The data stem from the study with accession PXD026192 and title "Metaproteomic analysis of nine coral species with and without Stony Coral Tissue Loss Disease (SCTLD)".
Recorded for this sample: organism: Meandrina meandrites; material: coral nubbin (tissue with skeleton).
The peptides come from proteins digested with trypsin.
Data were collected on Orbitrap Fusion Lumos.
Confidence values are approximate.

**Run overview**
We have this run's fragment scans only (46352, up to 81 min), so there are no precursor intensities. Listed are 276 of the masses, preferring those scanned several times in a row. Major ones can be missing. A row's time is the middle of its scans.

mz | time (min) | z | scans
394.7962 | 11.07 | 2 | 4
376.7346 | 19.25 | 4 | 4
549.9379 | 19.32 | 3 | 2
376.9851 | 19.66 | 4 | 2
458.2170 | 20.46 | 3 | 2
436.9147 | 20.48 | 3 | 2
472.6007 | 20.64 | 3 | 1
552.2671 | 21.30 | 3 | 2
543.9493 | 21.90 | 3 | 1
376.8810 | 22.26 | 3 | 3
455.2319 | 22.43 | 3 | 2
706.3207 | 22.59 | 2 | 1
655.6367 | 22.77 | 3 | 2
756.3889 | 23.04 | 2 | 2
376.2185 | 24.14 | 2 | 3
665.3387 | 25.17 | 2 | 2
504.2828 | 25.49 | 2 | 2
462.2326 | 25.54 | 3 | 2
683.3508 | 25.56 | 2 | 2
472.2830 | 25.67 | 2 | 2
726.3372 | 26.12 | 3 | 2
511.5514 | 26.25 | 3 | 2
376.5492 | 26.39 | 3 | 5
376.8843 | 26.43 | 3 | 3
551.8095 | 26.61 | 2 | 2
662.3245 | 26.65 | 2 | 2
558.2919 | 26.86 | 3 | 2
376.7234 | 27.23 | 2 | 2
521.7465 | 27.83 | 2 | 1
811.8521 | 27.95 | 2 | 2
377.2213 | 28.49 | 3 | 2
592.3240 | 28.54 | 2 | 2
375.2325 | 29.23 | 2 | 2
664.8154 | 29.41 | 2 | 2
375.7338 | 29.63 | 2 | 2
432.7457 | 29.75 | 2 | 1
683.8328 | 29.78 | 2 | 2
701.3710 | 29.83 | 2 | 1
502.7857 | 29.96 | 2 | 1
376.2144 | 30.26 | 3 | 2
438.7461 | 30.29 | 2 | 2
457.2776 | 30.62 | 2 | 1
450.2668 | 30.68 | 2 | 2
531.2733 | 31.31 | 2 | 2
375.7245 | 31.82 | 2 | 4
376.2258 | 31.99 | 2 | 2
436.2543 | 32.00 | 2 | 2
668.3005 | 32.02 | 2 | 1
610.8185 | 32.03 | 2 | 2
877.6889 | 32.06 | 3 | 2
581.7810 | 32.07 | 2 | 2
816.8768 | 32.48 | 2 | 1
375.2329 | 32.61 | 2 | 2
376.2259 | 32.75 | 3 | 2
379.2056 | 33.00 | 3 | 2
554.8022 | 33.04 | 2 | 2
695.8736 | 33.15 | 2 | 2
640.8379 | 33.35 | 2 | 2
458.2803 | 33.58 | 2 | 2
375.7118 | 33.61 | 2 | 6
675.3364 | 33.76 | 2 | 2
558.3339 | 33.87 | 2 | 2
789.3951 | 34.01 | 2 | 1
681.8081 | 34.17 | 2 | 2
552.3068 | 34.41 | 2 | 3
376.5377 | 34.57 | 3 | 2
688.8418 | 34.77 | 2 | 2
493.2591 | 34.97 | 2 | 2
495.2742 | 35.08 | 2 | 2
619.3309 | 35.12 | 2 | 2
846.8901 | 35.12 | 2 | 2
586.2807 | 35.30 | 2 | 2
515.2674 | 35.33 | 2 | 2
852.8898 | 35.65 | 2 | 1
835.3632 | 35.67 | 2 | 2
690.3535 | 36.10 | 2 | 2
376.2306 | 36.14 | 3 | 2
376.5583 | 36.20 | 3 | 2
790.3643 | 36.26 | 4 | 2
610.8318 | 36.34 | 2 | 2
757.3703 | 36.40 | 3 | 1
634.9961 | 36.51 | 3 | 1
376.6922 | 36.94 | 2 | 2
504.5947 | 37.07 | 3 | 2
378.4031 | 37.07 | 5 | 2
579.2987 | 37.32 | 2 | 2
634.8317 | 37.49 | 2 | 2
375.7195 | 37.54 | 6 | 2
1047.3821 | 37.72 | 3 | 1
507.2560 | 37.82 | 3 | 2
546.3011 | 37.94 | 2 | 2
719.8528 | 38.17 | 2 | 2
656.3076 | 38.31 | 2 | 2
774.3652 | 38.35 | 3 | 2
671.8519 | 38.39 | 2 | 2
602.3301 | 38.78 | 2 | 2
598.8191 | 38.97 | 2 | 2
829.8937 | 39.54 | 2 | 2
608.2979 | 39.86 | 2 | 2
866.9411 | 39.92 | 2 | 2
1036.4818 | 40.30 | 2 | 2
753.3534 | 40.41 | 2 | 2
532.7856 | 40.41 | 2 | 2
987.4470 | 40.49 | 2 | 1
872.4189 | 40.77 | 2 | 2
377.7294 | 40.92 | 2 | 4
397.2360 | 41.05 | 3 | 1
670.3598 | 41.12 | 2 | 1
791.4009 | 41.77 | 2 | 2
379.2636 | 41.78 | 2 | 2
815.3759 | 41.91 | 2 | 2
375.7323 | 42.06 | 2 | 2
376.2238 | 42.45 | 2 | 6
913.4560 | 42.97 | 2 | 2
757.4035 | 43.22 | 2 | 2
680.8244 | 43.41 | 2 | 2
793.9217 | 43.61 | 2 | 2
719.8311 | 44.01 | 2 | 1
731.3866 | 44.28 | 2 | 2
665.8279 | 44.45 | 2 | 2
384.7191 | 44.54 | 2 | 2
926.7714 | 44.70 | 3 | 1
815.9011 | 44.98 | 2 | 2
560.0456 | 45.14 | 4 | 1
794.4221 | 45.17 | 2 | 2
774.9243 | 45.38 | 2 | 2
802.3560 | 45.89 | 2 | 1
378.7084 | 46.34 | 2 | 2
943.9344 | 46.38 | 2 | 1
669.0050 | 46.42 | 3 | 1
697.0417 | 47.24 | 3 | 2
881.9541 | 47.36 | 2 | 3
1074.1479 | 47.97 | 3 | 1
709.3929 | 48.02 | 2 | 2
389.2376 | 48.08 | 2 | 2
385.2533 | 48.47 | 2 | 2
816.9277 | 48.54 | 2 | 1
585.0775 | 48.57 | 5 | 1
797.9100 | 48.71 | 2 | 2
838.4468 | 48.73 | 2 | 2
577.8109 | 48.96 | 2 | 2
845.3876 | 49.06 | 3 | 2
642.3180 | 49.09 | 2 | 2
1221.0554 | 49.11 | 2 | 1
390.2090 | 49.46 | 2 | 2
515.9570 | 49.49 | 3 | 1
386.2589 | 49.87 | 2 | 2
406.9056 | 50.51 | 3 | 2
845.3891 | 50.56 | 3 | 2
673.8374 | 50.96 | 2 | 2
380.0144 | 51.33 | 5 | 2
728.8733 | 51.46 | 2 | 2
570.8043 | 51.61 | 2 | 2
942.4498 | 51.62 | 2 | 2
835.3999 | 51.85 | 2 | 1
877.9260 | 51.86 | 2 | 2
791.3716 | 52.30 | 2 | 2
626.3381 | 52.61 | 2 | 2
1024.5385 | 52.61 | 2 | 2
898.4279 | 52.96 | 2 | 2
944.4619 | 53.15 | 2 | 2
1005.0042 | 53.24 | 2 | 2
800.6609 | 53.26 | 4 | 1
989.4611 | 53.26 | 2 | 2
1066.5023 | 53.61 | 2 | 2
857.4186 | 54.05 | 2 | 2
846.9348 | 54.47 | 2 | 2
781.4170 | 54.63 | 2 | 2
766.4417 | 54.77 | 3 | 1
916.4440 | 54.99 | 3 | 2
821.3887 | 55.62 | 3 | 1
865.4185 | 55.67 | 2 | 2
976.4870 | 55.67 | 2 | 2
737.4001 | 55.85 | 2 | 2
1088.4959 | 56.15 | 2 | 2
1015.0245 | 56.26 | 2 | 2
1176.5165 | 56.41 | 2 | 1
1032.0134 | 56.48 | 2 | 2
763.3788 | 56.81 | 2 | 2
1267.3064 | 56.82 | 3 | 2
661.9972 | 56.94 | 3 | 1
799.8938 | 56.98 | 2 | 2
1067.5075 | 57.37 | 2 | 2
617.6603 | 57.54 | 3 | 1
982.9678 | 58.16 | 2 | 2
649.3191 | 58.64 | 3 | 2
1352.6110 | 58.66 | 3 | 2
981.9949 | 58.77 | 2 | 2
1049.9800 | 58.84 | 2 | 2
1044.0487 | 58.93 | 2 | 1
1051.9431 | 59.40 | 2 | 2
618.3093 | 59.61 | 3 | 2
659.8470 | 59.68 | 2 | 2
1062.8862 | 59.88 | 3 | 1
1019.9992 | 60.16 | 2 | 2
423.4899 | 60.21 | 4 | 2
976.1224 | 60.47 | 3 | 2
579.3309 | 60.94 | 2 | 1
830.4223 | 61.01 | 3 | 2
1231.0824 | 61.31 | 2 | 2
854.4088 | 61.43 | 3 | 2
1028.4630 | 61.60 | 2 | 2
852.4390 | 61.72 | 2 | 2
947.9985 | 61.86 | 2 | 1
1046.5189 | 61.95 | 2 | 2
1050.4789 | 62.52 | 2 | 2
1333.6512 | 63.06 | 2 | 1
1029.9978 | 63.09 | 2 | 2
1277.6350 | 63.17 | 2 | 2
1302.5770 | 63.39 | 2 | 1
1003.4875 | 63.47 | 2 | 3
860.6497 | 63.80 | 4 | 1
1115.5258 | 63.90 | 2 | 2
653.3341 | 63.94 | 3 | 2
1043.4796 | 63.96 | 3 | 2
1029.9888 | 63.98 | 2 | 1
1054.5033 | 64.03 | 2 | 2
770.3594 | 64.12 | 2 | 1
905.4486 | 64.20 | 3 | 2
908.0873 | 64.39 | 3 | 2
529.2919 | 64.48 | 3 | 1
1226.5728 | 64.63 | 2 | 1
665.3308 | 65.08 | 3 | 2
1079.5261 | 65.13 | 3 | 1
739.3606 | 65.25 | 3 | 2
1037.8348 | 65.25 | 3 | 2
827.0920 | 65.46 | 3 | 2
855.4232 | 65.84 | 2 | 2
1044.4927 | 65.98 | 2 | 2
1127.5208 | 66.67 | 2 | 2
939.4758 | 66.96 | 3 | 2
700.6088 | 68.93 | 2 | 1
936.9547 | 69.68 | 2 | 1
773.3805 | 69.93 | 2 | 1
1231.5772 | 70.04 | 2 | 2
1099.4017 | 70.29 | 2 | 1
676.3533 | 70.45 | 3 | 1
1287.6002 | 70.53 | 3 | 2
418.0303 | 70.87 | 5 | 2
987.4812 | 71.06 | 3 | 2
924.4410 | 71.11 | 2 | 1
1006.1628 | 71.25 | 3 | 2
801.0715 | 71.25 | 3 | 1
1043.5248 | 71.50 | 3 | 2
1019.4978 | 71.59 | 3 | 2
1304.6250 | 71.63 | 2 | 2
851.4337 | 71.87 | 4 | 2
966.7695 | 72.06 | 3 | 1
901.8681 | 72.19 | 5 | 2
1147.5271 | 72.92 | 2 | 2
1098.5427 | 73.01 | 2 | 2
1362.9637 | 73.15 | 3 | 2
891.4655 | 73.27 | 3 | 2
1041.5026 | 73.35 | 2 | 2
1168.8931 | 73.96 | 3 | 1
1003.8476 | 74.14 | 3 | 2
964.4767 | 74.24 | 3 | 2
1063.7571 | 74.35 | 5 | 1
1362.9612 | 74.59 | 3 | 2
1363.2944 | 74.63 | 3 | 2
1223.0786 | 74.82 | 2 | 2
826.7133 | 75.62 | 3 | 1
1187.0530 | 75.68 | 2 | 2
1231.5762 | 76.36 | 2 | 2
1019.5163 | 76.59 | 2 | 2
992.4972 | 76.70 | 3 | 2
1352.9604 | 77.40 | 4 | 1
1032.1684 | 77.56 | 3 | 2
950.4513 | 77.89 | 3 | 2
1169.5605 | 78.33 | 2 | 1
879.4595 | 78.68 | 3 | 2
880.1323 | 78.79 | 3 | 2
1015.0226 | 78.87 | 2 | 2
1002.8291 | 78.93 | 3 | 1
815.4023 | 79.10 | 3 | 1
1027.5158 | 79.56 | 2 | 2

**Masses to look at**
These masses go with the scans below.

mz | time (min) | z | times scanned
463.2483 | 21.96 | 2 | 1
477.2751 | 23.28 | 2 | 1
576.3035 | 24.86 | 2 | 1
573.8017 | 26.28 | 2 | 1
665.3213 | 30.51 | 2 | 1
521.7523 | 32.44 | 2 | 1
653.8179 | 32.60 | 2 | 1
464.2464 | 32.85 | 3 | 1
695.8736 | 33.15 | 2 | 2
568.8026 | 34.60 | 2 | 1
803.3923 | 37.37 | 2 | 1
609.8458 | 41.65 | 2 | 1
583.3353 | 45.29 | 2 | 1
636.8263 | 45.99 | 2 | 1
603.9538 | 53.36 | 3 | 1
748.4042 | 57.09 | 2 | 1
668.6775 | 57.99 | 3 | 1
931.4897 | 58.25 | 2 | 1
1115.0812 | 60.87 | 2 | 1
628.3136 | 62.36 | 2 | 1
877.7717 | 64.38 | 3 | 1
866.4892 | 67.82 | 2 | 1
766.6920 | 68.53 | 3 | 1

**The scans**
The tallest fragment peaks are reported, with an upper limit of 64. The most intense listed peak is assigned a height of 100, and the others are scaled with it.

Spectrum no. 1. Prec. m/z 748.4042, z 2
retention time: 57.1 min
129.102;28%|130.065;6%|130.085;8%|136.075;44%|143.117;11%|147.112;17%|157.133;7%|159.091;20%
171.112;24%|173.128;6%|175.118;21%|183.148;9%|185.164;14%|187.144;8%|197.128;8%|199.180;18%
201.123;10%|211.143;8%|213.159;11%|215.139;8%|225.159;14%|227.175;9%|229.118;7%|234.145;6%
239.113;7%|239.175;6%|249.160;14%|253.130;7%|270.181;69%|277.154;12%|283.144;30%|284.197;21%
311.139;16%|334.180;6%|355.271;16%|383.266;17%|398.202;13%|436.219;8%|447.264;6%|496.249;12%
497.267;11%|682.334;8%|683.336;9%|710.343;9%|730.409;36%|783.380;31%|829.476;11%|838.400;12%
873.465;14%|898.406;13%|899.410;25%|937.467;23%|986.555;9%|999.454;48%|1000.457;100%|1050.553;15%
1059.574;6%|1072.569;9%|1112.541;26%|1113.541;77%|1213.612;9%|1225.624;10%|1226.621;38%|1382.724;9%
Peak assignments: {"y(1)": 147.11, "y(5)": 682.33, "y(9)": 1112.54, "y(10)": 1225.62, "b(2)": 171.11, "b(3)": 270.18, "b(4)": 383.27, "y(1)-H2O": 129.10, "y(1)-NH3": 130.09, "a(2)": 143.12, "a(4)": 355.27, "y(5) isotope": 683.34, "y(9) isotope": 1113.54, "y(10) isotope": 1226.62}
Suggested sequence: AVVLMGKNTM(ox)MRK as its M+1 isotope, probability 40%; else AVVLMGKNTMM(ox)RK as its M+1 isotope, probability 25%
These differ only in where the modification sits.

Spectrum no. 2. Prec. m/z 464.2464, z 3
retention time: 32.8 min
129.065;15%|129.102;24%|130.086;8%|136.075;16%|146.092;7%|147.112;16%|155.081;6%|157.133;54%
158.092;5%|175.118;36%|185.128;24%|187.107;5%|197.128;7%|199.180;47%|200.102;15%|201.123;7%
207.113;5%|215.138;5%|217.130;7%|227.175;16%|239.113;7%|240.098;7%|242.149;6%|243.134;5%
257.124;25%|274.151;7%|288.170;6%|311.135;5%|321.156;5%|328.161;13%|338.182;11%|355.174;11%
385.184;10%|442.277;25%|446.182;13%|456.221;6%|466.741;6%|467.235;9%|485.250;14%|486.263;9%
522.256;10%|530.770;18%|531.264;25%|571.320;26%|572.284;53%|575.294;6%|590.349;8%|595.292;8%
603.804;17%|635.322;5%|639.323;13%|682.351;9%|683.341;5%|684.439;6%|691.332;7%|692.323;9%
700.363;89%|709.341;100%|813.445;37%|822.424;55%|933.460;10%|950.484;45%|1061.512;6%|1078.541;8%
Peak assignments: {"y(1)": 175.12, "y(2)": 338.18, "y(3)": 485.25, "y(4)": 572.28, "y(5)": 709.34, "y(5) 2+": 355.17, "y(6)": 822.42, "y(7)": 950.48, "y(8)": 1078.54, "y(9) 2+": 575.29, "y(10) 2+": 603.80, "y(11) 2+": 639.32, "b(2)": 185.13, "b(3)": 242.15, "y(1)-NH3": 158.09, "y(2)-NH3": 321.16, "y(5)-H2O": 691.33, "y(7)-NH3": 933.46, "y(7)-H2O 2+": 466.74, "y(7)-NH3 2+": 467.24, "y(8)-NH3": 1061.51, "y(8)-H2O 2+": 530.77, "y(8)-NH3 2+": 531.26, "y(10)-NH3 2+": 595.29, "a(2)": 157.13, "int AG": 129.07, "int AQ": 200.10, "int QQ": 257.12, "int AQQ": 328.16, "int GAQQ": 385.18, "imm Y": 136.08}
Suggested sequence: LAGAQQIHSFYR, probability 99%

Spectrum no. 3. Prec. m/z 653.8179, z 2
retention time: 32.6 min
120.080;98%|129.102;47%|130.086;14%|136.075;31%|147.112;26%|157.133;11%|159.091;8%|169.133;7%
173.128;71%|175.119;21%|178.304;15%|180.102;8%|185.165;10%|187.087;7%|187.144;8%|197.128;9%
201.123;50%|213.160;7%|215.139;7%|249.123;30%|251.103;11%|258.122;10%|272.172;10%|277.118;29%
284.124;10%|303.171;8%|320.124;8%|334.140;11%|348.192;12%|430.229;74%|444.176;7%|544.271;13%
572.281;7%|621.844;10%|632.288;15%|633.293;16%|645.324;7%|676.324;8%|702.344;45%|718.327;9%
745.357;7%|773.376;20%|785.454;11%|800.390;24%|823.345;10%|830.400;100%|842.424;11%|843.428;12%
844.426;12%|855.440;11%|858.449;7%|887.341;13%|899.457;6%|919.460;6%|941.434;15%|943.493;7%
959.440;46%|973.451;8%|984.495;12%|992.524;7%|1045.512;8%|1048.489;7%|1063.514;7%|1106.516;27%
Peak assignments: {"y(1)": 147.11, "y(4)": 430.23, "y(5)": 544.27, "y(6)": 645.32, "y(7)": 702.34, "y(8)": 773.38, "y(9)": 830.40, "y(10)": 959.44, "y(11)": 1106.52, "b(2)": 201.12, "b(3)": 348.19, "y(1)-H2O": 129.10, "y(1)-NH3": 130.09, "y(10)-H2O": 941.43, "b(8)-H2O": 745.36, "a(2)": 173.13, "int FE-CO": 249.12, "int FE": 277.12, "int PGE": 284.12, "int FEG": 334.14, "imm F": 120.08}
Suggested sequence: SLFEGAGTNPGEK, probability 99%

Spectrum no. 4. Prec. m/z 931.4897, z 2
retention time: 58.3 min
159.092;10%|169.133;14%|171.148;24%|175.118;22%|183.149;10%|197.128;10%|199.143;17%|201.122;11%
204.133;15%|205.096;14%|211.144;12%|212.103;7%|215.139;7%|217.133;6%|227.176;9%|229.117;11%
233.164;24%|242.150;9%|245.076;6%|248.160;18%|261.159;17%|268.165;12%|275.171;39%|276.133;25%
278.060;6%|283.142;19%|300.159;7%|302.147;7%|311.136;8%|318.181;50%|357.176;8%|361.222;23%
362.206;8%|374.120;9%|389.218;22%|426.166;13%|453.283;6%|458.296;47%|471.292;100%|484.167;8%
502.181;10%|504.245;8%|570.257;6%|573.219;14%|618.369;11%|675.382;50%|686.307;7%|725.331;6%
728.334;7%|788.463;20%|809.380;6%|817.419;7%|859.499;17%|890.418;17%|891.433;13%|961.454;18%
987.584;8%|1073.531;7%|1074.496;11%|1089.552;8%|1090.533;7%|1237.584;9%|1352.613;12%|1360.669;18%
Peak assignments: {"y(2)": 204.13, "y(3)": 275.17, "y(5)": 471.29, "y(7)": 675.38, "y(8)": 788.46, "y(9)": 859.50, "y(13)": 1360.67, "b(2)": 261.16, "b(3)": 318.18, "b(4)": 389.22, "b(10)": 1074.50, "a(2)": 233.16, "a(4)": 361.22, "int GAI": 242.15, "int PVA": 268.17, "int FGA": 276.13, "int GFP": 302.15, "int GAID": 357.18, "int DEE": 374.12, "int DEEQ": 502.18}
Suggested sequence: IFGAIDEEQAIGFPVAGK, probability 99%

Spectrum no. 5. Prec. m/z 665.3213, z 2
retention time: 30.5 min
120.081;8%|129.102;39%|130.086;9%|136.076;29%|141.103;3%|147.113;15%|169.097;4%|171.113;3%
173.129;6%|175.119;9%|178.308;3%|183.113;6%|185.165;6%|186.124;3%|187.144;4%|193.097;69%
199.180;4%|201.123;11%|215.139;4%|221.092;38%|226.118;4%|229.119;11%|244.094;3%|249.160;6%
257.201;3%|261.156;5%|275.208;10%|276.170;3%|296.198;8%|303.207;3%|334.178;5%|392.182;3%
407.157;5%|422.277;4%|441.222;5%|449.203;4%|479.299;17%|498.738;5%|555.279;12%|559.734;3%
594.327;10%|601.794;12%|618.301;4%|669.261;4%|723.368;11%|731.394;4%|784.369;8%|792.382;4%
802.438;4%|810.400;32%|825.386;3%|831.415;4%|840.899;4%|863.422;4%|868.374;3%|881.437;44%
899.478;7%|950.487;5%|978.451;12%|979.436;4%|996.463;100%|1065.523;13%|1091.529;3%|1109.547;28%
Peak assignments: {"y(1)": 147.11, "y(2)": 275.21, "y(3)": 422.28, "y(4)": 479.30, "y(5)": 594.33, "y(6)": 723.37, "y(7)": 810.40, "y(8)": 881.44, "y(8) 2+": 441.22, "y(9)": 996.46, "y(9) 2+": 498.74, "y(10)": 1109.55, "y(10) 2+": 555.28, "b(2)": 221.09, "b(3)": 334.18, "b(4)": 449.20, "y(1)-H2O": 129.10, "y(1)-NH3": 130.09, "y(7)-H2O": 792.38, "y(8)-H2O": 863.42, "y(9)-H2O": 978.45, "y(9)-NH3": 979.44, "y(10)-H2O": 1091.53, "a(2)": 193.10, "int ID-CO": 201.12, "int ID": 229.12, "int FK": 276.17, "int YID": 392.18, "imm F": 120.08, "imm Y": 136.08}
Suggested sequence: GYIDASEDGFKK, probability 99%

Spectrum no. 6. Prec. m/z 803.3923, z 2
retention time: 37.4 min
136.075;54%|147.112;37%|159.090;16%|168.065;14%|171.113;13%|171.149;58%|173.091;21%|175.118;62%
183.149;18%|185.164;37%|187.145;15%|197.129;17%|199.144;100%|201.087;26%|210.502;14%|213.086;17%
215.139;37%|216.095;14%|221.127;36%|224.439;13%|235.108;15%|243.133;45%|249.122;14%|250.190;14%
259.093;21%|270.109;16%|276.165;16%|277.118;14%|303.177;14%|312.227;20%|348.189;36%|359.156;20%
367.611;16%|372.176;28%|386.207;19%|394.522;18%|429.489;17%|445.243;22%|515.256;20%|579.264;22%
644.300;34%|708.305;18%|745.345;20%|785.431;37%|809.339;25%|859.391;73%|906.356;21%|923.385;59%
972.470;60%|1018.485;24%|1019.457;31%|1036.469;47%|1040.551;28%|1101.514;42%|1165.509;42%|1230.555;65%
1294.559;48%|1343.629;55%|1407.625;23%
Peak assignments: {"y(1)": 175.12, "y(2)": 303.18, "y(6)": 809.34, "y(7)": 923.39, "y(8)": 1036.47, "y(9)": 1165.51, "y(10)": 1294.56, "y(11)": 1407.63, "b(2)": 199.14, "b(3)": 312.23, "y(4)-CH4SO": 515.26, "y(5)-CH4SO": 644.30, "y(7)-CH4SO": 859.39, "y(7)-NH3": 906.36, "y(8)-CH4SO": 972.47, "y(9)-CH4SO": 1101.51, "y(10)-CH4SO": 1230.56, "y(12)-NH3 2+": 745.35, "a(2)": 171.15, "int LEE": 372.18}
Suggested sequence: VVLEELNTEEM(ox)QR, probability 99%

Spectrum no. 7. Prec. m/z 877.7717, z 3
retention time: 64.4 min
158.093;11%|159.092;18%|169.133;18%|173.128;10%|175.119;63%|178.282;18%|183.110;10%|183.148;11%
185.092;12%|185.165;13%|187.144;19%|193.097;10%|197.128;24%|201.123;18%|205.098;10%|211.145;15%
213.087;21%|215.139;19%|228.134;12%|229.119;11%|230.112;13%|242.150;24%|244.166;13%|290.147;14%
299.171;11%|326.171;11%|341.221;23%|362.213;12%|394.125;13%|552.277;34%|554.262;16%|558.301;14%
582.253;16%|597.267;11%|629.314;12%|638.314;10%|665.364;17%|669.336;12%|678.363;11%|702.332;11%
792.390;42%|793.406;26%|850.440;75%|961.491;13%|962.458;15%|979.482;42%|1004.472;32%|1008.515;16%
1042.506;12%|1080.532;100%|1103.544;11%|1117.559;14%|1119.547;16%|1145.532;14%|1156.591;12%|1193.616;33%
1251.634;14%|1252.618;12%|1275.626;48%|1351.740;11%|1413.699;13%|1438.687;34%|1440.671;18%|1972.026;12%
Peak assignments: {"y(1)": 175.12, "y(2)": 290.15, "y(4)": 552.28, "y(5)": 665.36, "y(7)": 850.44, "y(8)": 979.48, "y(9)": 1080.53, "y(10)": 1193.62, "y(12)": 1413.70, "b(5)": 582.25, "b(7)": 792.39, "b(9)": 1004.47, "b(10)": 1117.56, "b(12)": 1275.63, "b(12) 2+": 638.31, "b(13)": 1438.69, "y(1)-NH3": 158.09, "y(8)-NH3": 962.46, "b(12)-H2O 2+": 629.31, "int PI-CO": 183.15, "int PD-CO": 185.09, "int IT-CO": 187.14, "int IT-H2O": 197.13, "int DI-CO": 201.12, "int PI": 211.15, "int PD": 213.09, "int IT": 215.14, "int DI": 229.12, "int QI": 242.15, "int GQI": 299.17, "int IPD": 326.17}
Suggested sequence: DDITHPIPDLTGYITEGQIYVDR, probability 98%

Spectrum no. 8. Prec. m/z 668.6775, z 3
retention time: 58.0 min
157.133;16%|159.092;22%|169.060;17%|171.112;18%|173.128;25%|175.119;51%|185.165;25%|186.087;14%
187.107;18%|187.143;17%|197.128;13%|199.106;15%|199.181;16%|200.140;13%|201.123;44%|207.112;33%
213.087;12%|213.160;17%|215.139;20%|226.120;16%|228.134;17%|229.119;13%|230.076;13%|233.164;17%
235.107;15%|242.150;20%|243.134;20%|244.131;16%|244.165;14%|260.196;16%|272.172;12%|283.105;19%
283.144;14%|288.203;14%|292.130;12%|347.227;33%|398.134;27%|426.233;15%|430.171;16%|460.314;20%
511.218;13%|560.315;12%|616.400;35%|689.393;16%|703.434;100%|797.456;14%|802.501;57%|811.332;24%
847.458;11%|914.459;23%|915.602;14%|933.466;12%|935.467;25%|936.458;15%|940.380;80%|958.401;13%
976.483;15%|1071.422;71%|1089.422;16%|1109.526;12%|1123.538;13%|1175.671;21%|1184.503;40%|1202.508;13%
Peak assignments: {"y(2)": 260.20, "y(3)": 347.23, "y(4)": 460.31, "y(6)": 616.40, "y(7)": 703.43, "y(8)": 802.50, "y(9)": 915.60, "y(11)": 1175.67, "b(8)": 958.40, "b(9)": 1089.42, "b(10)": 1202.51, "b(2)-H2O": 169.06, "b(3)-H2O": 283.11, "b(4)-H2O": 398.13, "b(5)-H2O": 511.22, "b(7)-H2O": 811.33, "b(8)-H2O": 940.38, "b(9)-H2O": 1071.42, "b(10)-H2O": 1184.50, "int IS-CO": 173.13, "int IV-CO": 185.17, "int VS": 187.11, "int IS": 201.12, "int IV": 213.16, "int VSG-H2O": 226.12, "int DL": 229.12, "int ND": 230.08, "int VSG": 244.13, "int YHE": 430.17}
Suggested sequence: EGNDLYHEMIVSGVISLK, probability 99%

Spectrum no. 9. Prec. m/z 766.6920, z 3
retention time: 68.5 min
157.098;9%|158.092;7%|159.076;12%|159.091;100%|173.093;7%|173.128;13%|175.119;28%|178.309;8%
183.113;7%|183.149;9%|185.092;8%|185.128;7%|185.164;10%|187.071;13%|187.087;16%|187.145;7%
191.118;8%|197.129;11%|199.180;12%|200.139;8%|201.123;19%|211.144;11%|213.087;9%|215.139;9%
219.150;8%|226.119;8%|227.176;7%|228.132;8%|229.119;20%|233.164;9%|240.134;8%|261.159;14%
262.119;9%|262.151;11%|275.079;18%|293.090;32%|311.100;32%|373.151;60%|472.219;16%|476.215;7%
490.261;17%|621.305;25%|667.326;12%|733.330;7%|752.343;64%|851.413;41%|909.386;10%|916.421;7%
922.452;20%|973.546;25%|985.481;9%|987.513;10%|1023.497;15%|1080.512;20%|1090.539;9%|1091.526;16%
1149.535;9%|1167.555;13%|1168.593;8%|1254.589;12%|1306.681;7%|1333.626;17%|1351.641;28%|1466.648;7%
Peak assignments: no ion series assigned
Suggested sequence: not identified

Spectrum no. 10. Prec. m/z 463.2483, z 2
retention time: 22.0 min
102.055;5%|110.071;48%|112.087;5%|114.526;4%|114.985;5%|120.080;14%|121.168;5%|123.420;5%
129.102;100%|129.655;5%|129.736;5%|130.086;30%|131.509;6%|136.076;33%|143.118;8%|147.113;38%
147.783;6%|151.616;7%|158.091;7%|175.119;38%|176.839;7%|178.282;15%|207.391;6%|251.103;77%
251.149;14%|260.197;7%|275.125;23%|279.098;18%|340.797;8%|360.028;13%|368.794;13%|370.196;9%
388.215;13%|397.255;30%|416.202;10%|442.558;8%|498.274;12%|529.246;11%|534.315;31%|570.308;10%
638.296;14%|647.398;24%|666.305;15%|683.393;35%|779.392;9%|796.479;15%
Peak assignments: {"y(1)": 147.11, "y(2)": 260.20, "y(3)": 397.26, "y(4)": 534.32, "y(5)": 647.40, "b(2)": 279.10, "b(4)": 529.25, "b(5)": 666.31, "b(6)": 779.39, "y(1)-H2O": 129.10, "y(1)-NH3": 130.09, "a(2)": 251.10, "int LH": 251.15, "int HH": 275.13, "imm H": 110.07, "imm Y": 136.08}
Suggested sequence: DYLHHIK, probability 99%

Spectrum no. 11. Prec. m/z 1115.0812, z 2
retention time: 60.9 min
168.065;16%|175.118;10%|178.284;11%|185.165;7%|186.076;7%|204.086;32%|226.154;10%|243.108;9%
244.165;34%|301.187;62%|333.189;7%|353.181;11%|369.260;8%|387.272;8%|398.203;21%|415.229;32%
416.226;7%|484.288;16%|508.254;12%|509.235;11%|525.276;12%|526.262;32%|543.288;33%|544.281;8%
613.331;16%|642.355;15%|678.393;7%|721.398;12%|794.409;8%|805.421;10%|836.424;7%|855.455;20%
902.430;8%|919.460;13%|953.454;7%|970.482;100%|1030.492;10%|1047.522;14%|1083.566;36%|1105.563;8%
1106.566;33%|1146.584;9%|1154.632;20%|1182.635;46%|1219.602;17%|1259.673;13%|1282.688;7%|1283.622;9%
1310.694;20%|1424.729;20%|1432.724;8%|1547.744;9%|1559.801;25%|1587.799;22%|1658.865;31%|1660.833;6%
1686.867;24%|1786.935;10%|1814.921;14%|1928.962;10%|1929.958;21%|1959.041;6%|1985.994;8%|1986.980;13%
Peak assignments: {"y(2)": 244.17, "y(3)": 301.19, "y(4)": 415.23, "y(5)": 543.29, "y(6)": 642.36, "y(7)": 805.42, "y(8)": 919.46, "y(9)": 1047.52, "y(10)": 1146.58, "y(11)": 1259.67, "b(3)": 369.26, "b(4)": 484.29, "b(5)": 613.33, "b(7)": 855.46, "b(8)": 970.48, "b(9)": 1083.57, "b(10)": 1182.64, "b(11)": 1310.69, "b(12)": 1424.73, "b(13)": 1587.80, "b(13) 2+": 794.41, "b(14)": 1686.87, "b(15)": 1814.92, "b(16)": 1928.96, "b(17)": 1985.99, "y(2)-H2O": 226.15, "y(4)-NH3": 398.20, "y(5)-NH3": 526.26, "y(8)-NH3": 902.43, "y(9)-NH3": 1030.49, "b(8)-NH3": 953.45, "a(2)": 185.17, "a(10)": 1154.63, "a(13)": 1559.80, "a(14)": 1658.87, "a(15)": 1786.94, "parent-NH3 2+": 1106.57, "int QN": 243.11, "b(16) isotope": 1929.96}
Suggested sequence: VLRDELEDLVQNYVQNGPK, probability 99%

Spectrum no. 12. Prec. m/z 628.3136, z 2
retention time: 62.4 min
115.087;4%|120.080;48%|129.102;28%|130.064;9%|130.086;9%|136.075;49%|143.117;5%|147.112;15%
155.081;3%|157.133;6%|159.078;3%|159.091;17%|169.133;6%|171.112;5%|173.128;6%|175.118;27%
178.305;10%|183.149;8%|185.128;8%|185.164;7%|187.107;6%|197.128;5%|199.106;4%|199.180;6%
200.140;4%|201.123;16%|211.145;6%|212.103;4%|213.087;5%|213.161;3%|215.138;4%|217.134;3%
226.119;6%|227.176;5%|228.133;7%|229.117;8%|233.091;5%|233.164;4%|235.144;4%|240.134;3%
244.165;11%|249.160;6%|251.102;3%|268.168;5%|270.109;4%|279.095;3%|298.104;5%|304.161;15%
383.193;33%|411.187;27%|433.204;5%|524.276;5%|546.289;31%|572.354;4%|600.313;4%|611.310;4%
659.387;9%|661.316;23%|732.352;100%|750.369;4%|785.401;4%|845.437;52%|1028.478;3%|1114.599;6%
Peak assignments: {"y(1)": 175.12, "y(2)": 304.16, "y(3)": 433.20, "y(4)": 546.29, "y(5)": 661.32, "y(6)": 732.35, "y(7)": 845.44, "b(3)": 298.10, "b(4)": 411.19, "b(5)": 524.28, "a(3)": 270.11, "a(4)": 383.19}
Suggested sequence: (pyro)-QDALIADLEER, probability 99%

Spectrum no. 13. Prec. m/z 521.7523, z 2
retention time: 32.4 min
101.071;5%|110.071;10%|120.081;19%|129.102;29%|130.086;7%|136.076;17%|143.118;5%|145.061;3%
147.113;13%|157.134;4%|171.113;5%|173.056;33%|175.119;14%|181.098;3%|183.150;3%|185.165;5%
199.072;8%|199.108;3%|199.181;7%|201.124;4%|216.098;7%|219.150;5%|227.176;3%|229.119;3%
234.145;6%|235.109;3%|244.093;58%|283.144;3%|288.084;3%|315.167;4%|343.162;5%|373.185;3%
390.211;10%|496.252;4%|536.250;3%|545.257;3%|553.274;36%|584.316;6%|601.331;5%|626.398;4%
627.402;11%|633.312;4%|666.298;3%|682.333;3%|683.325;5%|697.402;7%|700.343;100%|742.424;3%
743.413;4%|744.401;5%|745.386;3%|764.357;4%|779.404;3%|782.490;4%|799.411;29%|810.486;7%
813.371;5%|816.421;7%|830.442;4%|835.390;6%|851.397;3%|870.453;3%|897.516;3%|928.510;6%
Peak assignments: {"y(1)": 175.12, "y(3)": 390.21, "y(4)": 553.27, "y(5)": 700.34, "y(6)": 799.41, "y(7)": 870.45, "b(2)": 173.06, "b(3)": 244.09, "b(4)": 343.16, "y(3)-NH3": 373.19, "y(4)-NH3": 536.25, "y(5)-H2O": 682.33, "a(2)": 145.06, "a(3)": 216.10, "a(4)": 315.17, "int AV-CO": 143.12, "int AV": 171.11, "imm F": 120.08, "imm Y": 136.08}
Suggested sequence: DGAVFYTNR, probability 99%

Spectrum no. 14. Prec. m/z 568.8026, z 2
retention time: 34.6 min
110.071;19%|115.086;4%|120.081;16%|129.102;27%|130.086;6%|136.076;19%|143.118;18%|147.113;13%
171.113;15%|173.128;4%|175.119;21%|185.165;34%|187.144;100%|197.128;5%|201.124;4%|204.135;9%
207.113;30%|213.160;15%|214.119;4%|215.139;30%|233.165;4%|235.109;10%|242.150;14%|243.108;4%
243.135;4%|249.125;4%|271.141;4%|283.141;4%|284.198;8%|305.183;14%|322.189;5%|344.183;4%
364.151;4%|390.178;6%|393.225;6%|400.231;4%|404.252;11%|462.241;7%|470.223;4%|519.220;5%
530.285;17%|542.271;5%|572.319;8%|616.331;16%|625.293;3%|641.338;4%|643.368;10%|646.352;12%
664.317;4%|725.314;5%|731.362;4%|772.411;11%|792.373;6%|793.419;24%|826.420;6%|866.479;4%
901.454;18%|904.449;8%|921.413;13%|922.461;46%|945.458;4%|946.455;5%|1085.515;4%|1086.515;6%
Peak assignments: {"y(1)": 147.11, "y(2)": 204.14, "y(3)": 305.18, "y(4)": 404.25, "y(6)": 646.35, "y(7)": 793.42, "y(8)": 922.46, "b(2)": 215.14, "b(3)": 344.18, "y(1)-H2O": 129.10, "y(1)-NH3": 130.09, "y(8)-H2O": 904.45, "b(2)-H2O": 197.13, "a(2)": 187.14, "int FNQ": 390.18, "int EFNQ": 519.22, "imm F": 120.08}
Suggested sequence: TLEFNQVTGK, probability 99%
Looks chimeric with: SFEEIHAFR (2+, m/z 568.28): y(1) 175.12, b(2) 235.11, y(2) 322.19, b(3) 364.15, y(3) 393.23, y(4) 530.29, y(5) 643.37, y(6) 772.41, y(7) 901.45

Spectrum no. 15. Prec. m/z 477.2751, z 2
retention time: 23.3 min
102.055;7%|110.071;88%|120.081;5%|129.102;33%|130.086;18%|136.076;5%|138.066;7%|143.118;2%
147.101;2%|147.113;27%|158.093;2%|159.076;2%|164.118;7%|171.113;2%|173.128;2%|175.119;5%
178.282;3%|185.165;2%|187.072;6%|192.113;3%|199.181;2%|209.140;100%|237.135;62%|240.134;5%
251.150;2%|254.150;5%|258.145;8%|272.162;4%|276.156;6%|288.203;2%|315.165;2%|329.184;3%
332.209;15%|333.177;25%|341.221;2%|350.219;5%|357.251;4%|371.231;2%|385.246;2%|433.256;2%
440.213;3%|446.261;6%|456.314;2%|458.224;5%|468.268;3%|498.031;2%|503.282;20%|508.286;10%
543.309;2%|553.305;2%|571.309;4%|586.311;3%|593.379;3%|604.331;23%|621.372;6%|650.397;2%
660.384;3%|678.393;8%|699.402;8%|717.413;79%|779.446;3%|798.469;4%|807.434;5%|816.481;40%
Peak assignments: {"y(1)": 147.11, "y(2)": 276.16, "y(3)": 333.18, "y(4)": 446.26, "y(5)": 503.28, "y(6)": 604.33, "y(7)": 717.41, "y(8)": 816.48, "b(2)": 237.14, "b(3)": 350.22, "b(5)": 508.29, "b(6)": 621.37, "b(7)": 678.39, "b(8)": 807.43, "y(1)-H2O": 129.10, "y(1)-NH3": 130.09, "y(2)-H2O": 258.15, "y(3)-H2O": 315.17, "y(7)-H2O": 699.40, "y(8)-H2O": 798.47, "b(3)-H2O": 332.21, "b(4)-H2O": 433.26, "b(7)-H2O": 660.38, "a(2)": 209.14, "a(6)": 593.38, "a(7)": 650.40, "a(8)": 779.45, "parent-H2O 2+": 468.27, "int GL-CO": 143.12, "int TG": 159.08, "int GL": 171.11, "int GE": 187.07, "int LTG-H2O": 254.15, "int LTG": 272.16, "int TGLG": 329.18, "int VLTG": 371.23, "int LTGL": 385.25, "imm E": 102.06, "imm H": 110.07}
Suggested sequence: HVLTGLGEK, probability 99%

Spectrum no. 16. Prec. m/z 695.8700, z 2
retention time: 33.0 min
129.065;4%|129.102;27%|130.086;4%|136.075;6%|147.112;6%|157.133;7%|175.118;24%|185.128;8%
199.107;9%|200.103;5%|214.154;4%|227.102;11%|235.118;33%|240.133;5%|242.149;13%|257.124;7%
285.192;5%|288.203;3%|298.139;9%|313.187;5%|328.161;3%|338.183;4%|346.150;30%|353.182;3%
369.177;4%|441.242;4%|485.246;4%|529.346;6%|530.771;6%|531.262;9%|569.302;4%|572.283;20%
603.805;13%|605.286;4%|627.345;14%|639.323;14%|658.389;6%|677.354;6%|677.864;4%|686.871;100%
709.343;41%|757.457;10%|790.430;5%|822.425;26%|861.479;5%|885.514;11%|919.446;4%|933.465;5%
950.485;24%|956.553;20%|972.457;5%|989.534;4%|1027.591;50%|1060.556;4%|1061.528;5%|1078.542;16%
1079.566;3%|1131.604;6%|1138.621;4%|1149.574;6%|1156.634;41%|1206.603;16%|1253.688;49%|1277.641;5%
The same neutral mass as scan 2, at another charge and at about the same time. The peaks in common include scan 2's y(3), y(4), y(5), y(6), y(7), y(8), y(10) 2+ and y(11) 2+.
Peak assignments: {"y(1)": 175.12, "y(2)": 338.18, "y(3)": 485.25, "y(4)": 572.28, "y(5)": 709.34, "y(6)": 822.43, "y(7)": 950.49, "y(8)": 1078.54, "y(9)": 1149.57, "y(10)": 1206.60, "y(10) 2+": 603.81, "y(11)": 1277.64, "y(11) 2+": 639.32, "b(2)": 185.13, "b(3)": 242.15, "b(4)": 313.19, "b(5)": 441.24, "b(6)": 569.30, "y(7)-NH3": 933.47, "y(8)-NH3": 1061.53, "y(8)-H2O 2+": 530.77, "y(8)-NH3 2+": 531.26, "a(2)": 157.13, "a(3)": 214.15, "a(4)": 285.19, "int AG": 129.07, "int AQ": 200.10, "int QQ": 257.12, "int AQQ": 328.16, "imm Y": 136.08}
Suggested sequence: LAGAQQIHSFYR, probability 90%
Looks chimeric with: HPEAAQVEQIIR (2+, m/z 695.88): b(2) 235.12, y(2) 288.20, y(4) 529.35, y(5) 658.39, y(6) 757.46, y(7) 885.51, y(8) 956.55, y(9) 1027.59, y(10) 1156.63, y(11) 1253.69

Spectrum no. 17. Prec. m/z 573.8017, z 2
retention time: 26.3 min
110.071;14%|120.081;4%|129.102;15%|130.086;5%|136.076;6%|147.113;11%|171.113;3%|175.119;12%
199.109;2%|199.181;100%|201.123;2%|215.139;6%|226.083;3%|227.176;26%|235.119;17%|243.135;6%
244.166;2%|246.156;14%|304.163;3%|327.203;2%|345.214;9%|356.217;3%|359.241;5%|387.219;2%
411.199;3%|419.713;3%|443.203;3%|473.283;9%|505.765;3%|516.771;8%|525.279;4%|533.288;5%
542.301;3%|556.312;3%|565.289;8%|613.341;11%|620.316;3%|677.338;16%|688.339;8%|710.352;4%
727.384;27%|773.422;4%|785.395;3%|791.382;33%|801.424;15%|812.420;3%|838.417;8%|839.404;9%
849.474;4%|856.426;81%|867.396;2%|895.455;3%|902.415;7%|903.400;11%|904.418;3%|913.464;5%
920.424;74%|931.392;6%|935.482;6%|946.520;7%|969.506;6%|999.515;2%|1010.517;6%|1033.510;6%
Peak assignments: {"y(1)": 175.12, "y(2)": 246.16, "y(3)": 359.24, "y(4)": 473.28, "y(5)": 620.32, "y(6)": 677.34, "y(7)": 791.38, "y(8)": 920.42, "y(9)": 1033.51, "b(2)": 227.18, "b(3)": 356.22, "y(6)-CH4SO": 613.34, "y(7)-CH4SO": 727.38, "y(8)-CH4SO": 856.43, "y(8)-H2O": 902.42, "y(8)-NH3": 903.40, "y(9)-CH4SO": 969.51, "a(2)": 199.18, "parent-NH3 2+": 565.29, "int IE-CO": 215.14, "int IE": 243.14}
Suggested sequence: LIENGM(ox)NIAR, probability 99%

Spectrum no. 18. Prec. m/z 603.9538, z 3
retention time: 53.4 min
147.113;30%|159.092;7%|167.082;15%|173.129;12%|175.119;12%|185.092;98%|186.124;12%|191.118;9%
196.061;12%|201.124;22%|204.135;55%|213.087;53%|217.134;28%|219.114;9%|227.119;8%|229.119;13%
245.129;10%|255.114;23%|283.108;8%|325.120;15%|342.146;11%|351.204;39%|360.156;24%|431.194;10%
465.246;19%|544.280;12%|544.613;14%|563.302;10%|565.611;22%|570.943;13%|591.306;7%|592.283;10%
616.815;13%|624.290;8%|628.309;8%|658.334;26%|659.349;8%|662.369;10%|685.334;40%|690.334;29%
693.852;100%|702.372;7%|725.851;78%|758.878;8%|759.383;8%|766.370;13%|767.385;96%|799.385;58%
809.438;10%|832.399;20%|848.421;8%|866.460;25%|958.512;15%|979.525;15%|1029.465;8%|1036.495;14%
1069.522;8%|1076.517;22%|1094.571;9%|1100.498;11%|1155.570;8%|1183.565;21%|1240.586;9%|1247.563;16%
Peak assignments: {"y(1)": 147.11, "y(2)": 204.14, "y(3)": 351.20, "y(4)": 465.25, "y(5)": 628.31, "y(6)": 685.33, "y(7)": 832.40, "y(9)": 1076.52, "y(10) 2+": 616.82, "y(11) 2+": 690.33, "y(12) 2+": 725.85, "y(13) 2+": 799.39, "y(14) 3+": 565.61, "b(2)": 213.09, "b(3)": 360.16, "b(4)": 431.19, "y(2)-H2O": 186.12, "y(11)-CH4SO 2+": 658.33, "y(12)-CH4SO 2+": 693.85, "y(13)-CH4SO 2+": 767.39, "b(3)-H2O": 342.15, "a(2)": 185.09, "int FA-CO": 191.12, "int PF-CO": 217.13, "int FA": 219.11, "int PF": 245.13}
Suggested sequence: DPFAM(ox)RPFFGYNFGK, probability 99%

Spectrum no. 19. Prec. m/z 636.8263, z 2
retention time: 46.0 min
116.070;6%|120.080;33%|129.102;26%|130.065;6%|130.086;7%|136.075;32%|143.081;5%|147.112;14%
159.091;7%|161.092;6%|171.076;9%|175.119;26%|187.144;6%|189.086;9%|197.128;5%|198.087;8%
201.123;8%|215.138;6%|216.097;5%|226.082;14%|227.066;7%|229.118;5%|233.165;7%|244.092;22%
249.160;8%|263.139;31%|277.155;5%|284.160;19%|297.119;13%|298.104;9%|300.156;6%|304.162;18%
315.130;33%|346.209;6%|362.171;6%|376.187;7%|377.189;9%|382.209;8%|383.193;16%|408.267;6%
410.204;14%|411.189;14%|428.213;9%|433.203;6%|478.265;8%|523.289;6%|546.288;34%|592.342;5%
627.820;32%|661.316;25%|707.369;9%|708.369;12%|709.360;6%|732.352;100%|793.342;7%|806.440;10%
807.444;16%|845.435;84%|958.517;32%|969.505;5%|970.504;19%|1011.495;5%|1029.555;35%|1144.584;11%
Against scan 12, this peptide measures about 17.03 Da heavier. Recurring here: that scan's y(1), y(2), y(3), y(4), y(5), y(6) and y(7). Shifted by that mass: scan 12's b(3) to 315.13, b(4) to 428.21.
Peak assignments: {"y(1)": 175.12, "y(2)": 304.16, "y(3)": 433.20, "y(4)": 546.29, "y(5)": 661.32, "y(6)": 732.35, "y(7)": 845.44, "y(8)": 958.52, "y(9)": 1029.56, "y(10)": 1144.58, "b(2)": 244.09, "b(3)": 315.13, "b(4)": 428.21, "b(2)-H2O": 226.08, "b(2)-NH3": 227.07, "b(3)-H2O": 297.12, "b(3)-NH3": 298.10, "b(4)-H2O": 410.20, "b(4)-NH3": 411.19, "b(5)-H2O": 523.29, "a(2)": 216.10, "parent-H2O 2+": 627.82, "int DL-CO": 201.12, "int DL": 229.12, "int DAL": 300.16}
Suggested sequence: QDALIADLEER, probability 99%

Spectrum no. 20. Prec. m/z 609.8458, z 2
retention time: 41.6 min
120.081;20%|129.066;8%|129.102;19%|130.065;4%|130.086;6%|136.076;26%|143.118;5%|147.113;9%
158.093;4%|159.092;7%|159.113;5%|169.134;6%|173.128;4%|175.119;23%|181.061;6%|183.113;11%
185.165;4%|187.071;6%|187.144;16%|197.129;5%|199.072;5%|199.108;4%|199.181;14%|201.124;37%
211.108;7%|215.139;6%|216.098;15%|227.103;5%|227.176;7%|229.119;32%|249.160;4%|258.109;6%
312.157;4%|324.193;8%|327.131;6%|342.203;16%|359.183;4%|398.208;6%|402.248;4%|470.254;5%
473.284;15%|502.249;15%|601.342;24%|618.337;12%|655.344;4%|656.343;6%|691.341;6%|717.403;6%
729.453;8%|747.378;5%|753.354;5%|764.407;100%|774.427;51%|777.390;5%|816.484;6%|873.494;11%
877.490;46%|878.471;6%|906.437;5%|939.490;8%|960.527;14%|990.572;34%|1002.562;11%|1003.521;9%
Peak assignments: {"y(1)": 175.12, "y(3)": 402.25, "y(4)": 473.28, "y(5)": 601.34, "y(6)": 764.41, "y(7)": 877.49, "y(8)": 990.57, "b(2)": 229.12, "b(3)": 342.20, "y(1)-NH3": 158.09, "y(6)-NH3": 747.38, "b(2)-H2O": 211.11, "b(3)-H2O": 324.19, "a(2)": 201.12, "int LI-CO": 199.18, "int LI": 227.18, "imm Y": 136.08}
Suggested sequence: EVLIYQANLR, probability 99%

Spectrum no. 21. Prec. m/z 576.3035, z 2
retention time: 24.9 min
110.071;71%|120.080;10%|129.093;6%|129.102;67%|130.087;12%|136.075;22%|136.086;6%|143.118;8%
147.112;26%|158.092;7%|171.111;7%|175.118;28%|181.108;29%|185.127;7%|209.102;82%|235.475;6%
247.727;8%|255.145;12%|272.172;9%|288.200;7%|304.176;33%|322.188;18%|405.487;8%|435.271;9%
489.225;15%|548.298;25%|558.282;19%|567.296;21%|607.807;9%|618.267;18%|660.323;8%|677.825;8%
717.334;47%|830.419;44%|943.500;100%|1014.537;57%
Peak assignments: {"y(1)": 175.12, "y(2)": 272.17, "y(4)": 489.23, "y(5)": 618.27, "y(6)": 717.33, "y(7)": 830.42, "y(8)": 943.50, "y(9)": 1014.54, "b(2)": 209.10, "b(3)": 322.19, "b(4)": 435.27, "y(1)-NH3": 158.09, "y(2)-NH3": 255.15, "b(3)-H2O": 304.18, "a(2)": 181.11, "parent-H2O 2+": 567.30, "int AL": 185.13, "imm H": 110.07}
Suggested sequence: HALIVEGC(cam)PR, probability 99%

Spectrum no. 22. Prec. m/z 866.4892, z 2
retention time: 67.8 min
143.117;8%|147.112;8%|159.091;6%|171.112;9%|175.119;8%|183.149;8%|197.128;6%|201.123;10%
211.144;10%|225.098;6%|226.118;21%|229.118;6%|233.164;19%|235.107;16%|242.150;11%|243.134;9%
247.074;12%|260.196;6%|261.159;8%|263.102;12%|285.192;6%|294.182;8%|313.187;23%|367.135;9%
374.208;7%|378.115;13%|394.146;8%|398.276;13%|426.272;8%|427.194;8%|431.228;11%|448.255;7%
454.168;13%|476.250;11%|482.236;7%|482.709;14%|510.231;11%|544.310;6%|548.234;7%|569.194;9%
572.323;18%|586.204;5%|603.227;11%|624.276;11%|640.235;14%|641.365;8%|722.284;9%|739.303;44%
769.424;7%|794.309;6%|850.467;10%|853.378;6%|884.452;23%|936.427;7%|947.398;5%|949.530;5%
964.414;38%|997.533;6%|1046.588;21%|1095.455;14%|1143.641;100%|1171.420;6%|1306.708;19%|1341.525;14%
Peak assignments: {"y(1)": 147.11, "y(2)": 260.20, "y(7)": 850.47, "y(8)": 949.53, "y(9)": 1046.59, "y(10)": 1143.64, "y(10) 2+": 572.32, "y(11)": 1306.71, "b(4)": 313.19, "b(5)": 426.27, "a(4)": 285.19, "a(5)": 398.28, "int ALG": 242.15, "int PPV": 294.18, "int LYP": 374.21, "int GLYP": 431.23, "int SFLQ": 476.25, "int PVSFL": 544.31, "int PPVSFL": 641.37}
Suggested sequence: AALGLYPPVSFLQDLK, probability 99%

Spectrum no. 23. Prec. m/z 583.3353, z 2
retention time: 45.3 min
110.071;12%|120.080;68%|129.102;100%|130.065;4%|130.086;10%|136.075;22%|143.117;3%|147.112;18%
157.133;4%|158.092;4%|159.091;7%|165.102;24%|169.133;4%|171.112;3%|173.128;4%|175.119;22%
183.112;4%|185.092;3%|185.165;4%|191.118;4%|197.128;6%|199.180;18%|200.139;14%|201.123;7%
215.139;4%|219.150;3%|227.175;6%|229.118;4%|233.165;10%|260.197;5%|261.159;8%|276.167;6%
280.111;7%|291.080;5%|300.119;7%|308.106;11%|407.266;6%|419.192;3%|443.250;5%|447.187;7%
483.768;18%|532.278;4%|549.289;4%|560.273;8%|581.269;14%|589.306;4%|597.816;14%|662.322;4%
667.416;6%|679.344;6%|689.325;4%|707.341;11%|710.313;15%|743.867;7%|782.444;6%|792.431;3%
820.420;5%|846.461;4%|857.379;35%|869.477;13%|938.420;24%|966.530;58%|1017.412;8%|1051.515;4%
Peak assignments: {"y(1)": 147.11, "y(2)": 260.20, "y(3)": 407.27, "y(5)": 667.42, "y(6)": 782.44, "y(7)": 869.48, "y(8)": 966.53, "y(8) 2+": 483.77, "b(2)": 200.14, "y(1)-H2O": 129.10, "y(1)-NH3": 130.09, "b(2)-NH3": 183.11, "int PSD": 300.12, "int PSDF": 447.19, "int PSDFL": 560.27, "int PSDFLF": 707.34, "imm F": 120.08}
Suggested sequence: AKPSDFLFLK, probability 98%

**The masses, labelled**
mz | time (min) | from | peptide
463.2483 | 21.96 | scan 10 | DYLHHIK
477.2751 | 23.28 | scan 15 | HVLTGLGEK
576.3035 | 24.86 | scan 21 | HALIVEGC(cam)PR
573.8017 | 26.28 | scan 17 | LIENGM(ox)NIAR
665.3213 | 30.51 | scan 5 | GYIDASEDGFKK
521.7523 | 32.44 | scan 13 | DGAVFYTNR
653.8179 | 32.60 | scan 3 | SLFEGAGTNPGEK
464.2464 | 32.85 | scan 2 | LAGAQQIHSFYR
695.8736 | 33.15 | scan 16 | LAGAQQIHSFYR
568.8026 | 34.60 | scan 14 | TLEFNQVTGK
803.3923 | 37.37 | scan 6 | VVLEELNTEEM(ox)QR
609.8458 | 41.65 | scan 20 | EVLIYQANLR
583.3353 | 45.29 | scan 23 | AKPSDFLFLK
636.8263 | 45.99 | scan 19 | QDALIADLEER
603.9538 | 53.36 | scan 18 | DPFAM(ox)RPFFGYNFGK
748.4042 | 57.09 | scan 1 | AVVLMGKNTM(ox)MRK as its M+1 isotope (only a guess)
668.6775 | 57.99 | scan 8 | EGNDLYHEMIVSGVISLK
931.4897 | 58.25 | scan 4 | IFGAIDEEQAIGFPVAGK
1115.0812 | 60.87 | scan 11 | VLRDELEDLVQNYVQNGPK
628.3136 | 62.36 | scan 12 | (pyro)-QDALIADLEER
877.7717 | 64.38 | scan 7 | DDITHPIPDLTGYITEGQIYVDR
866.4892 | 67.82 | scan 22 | AALGLYPPVSFLQDLK
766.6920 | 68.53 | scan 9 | unknown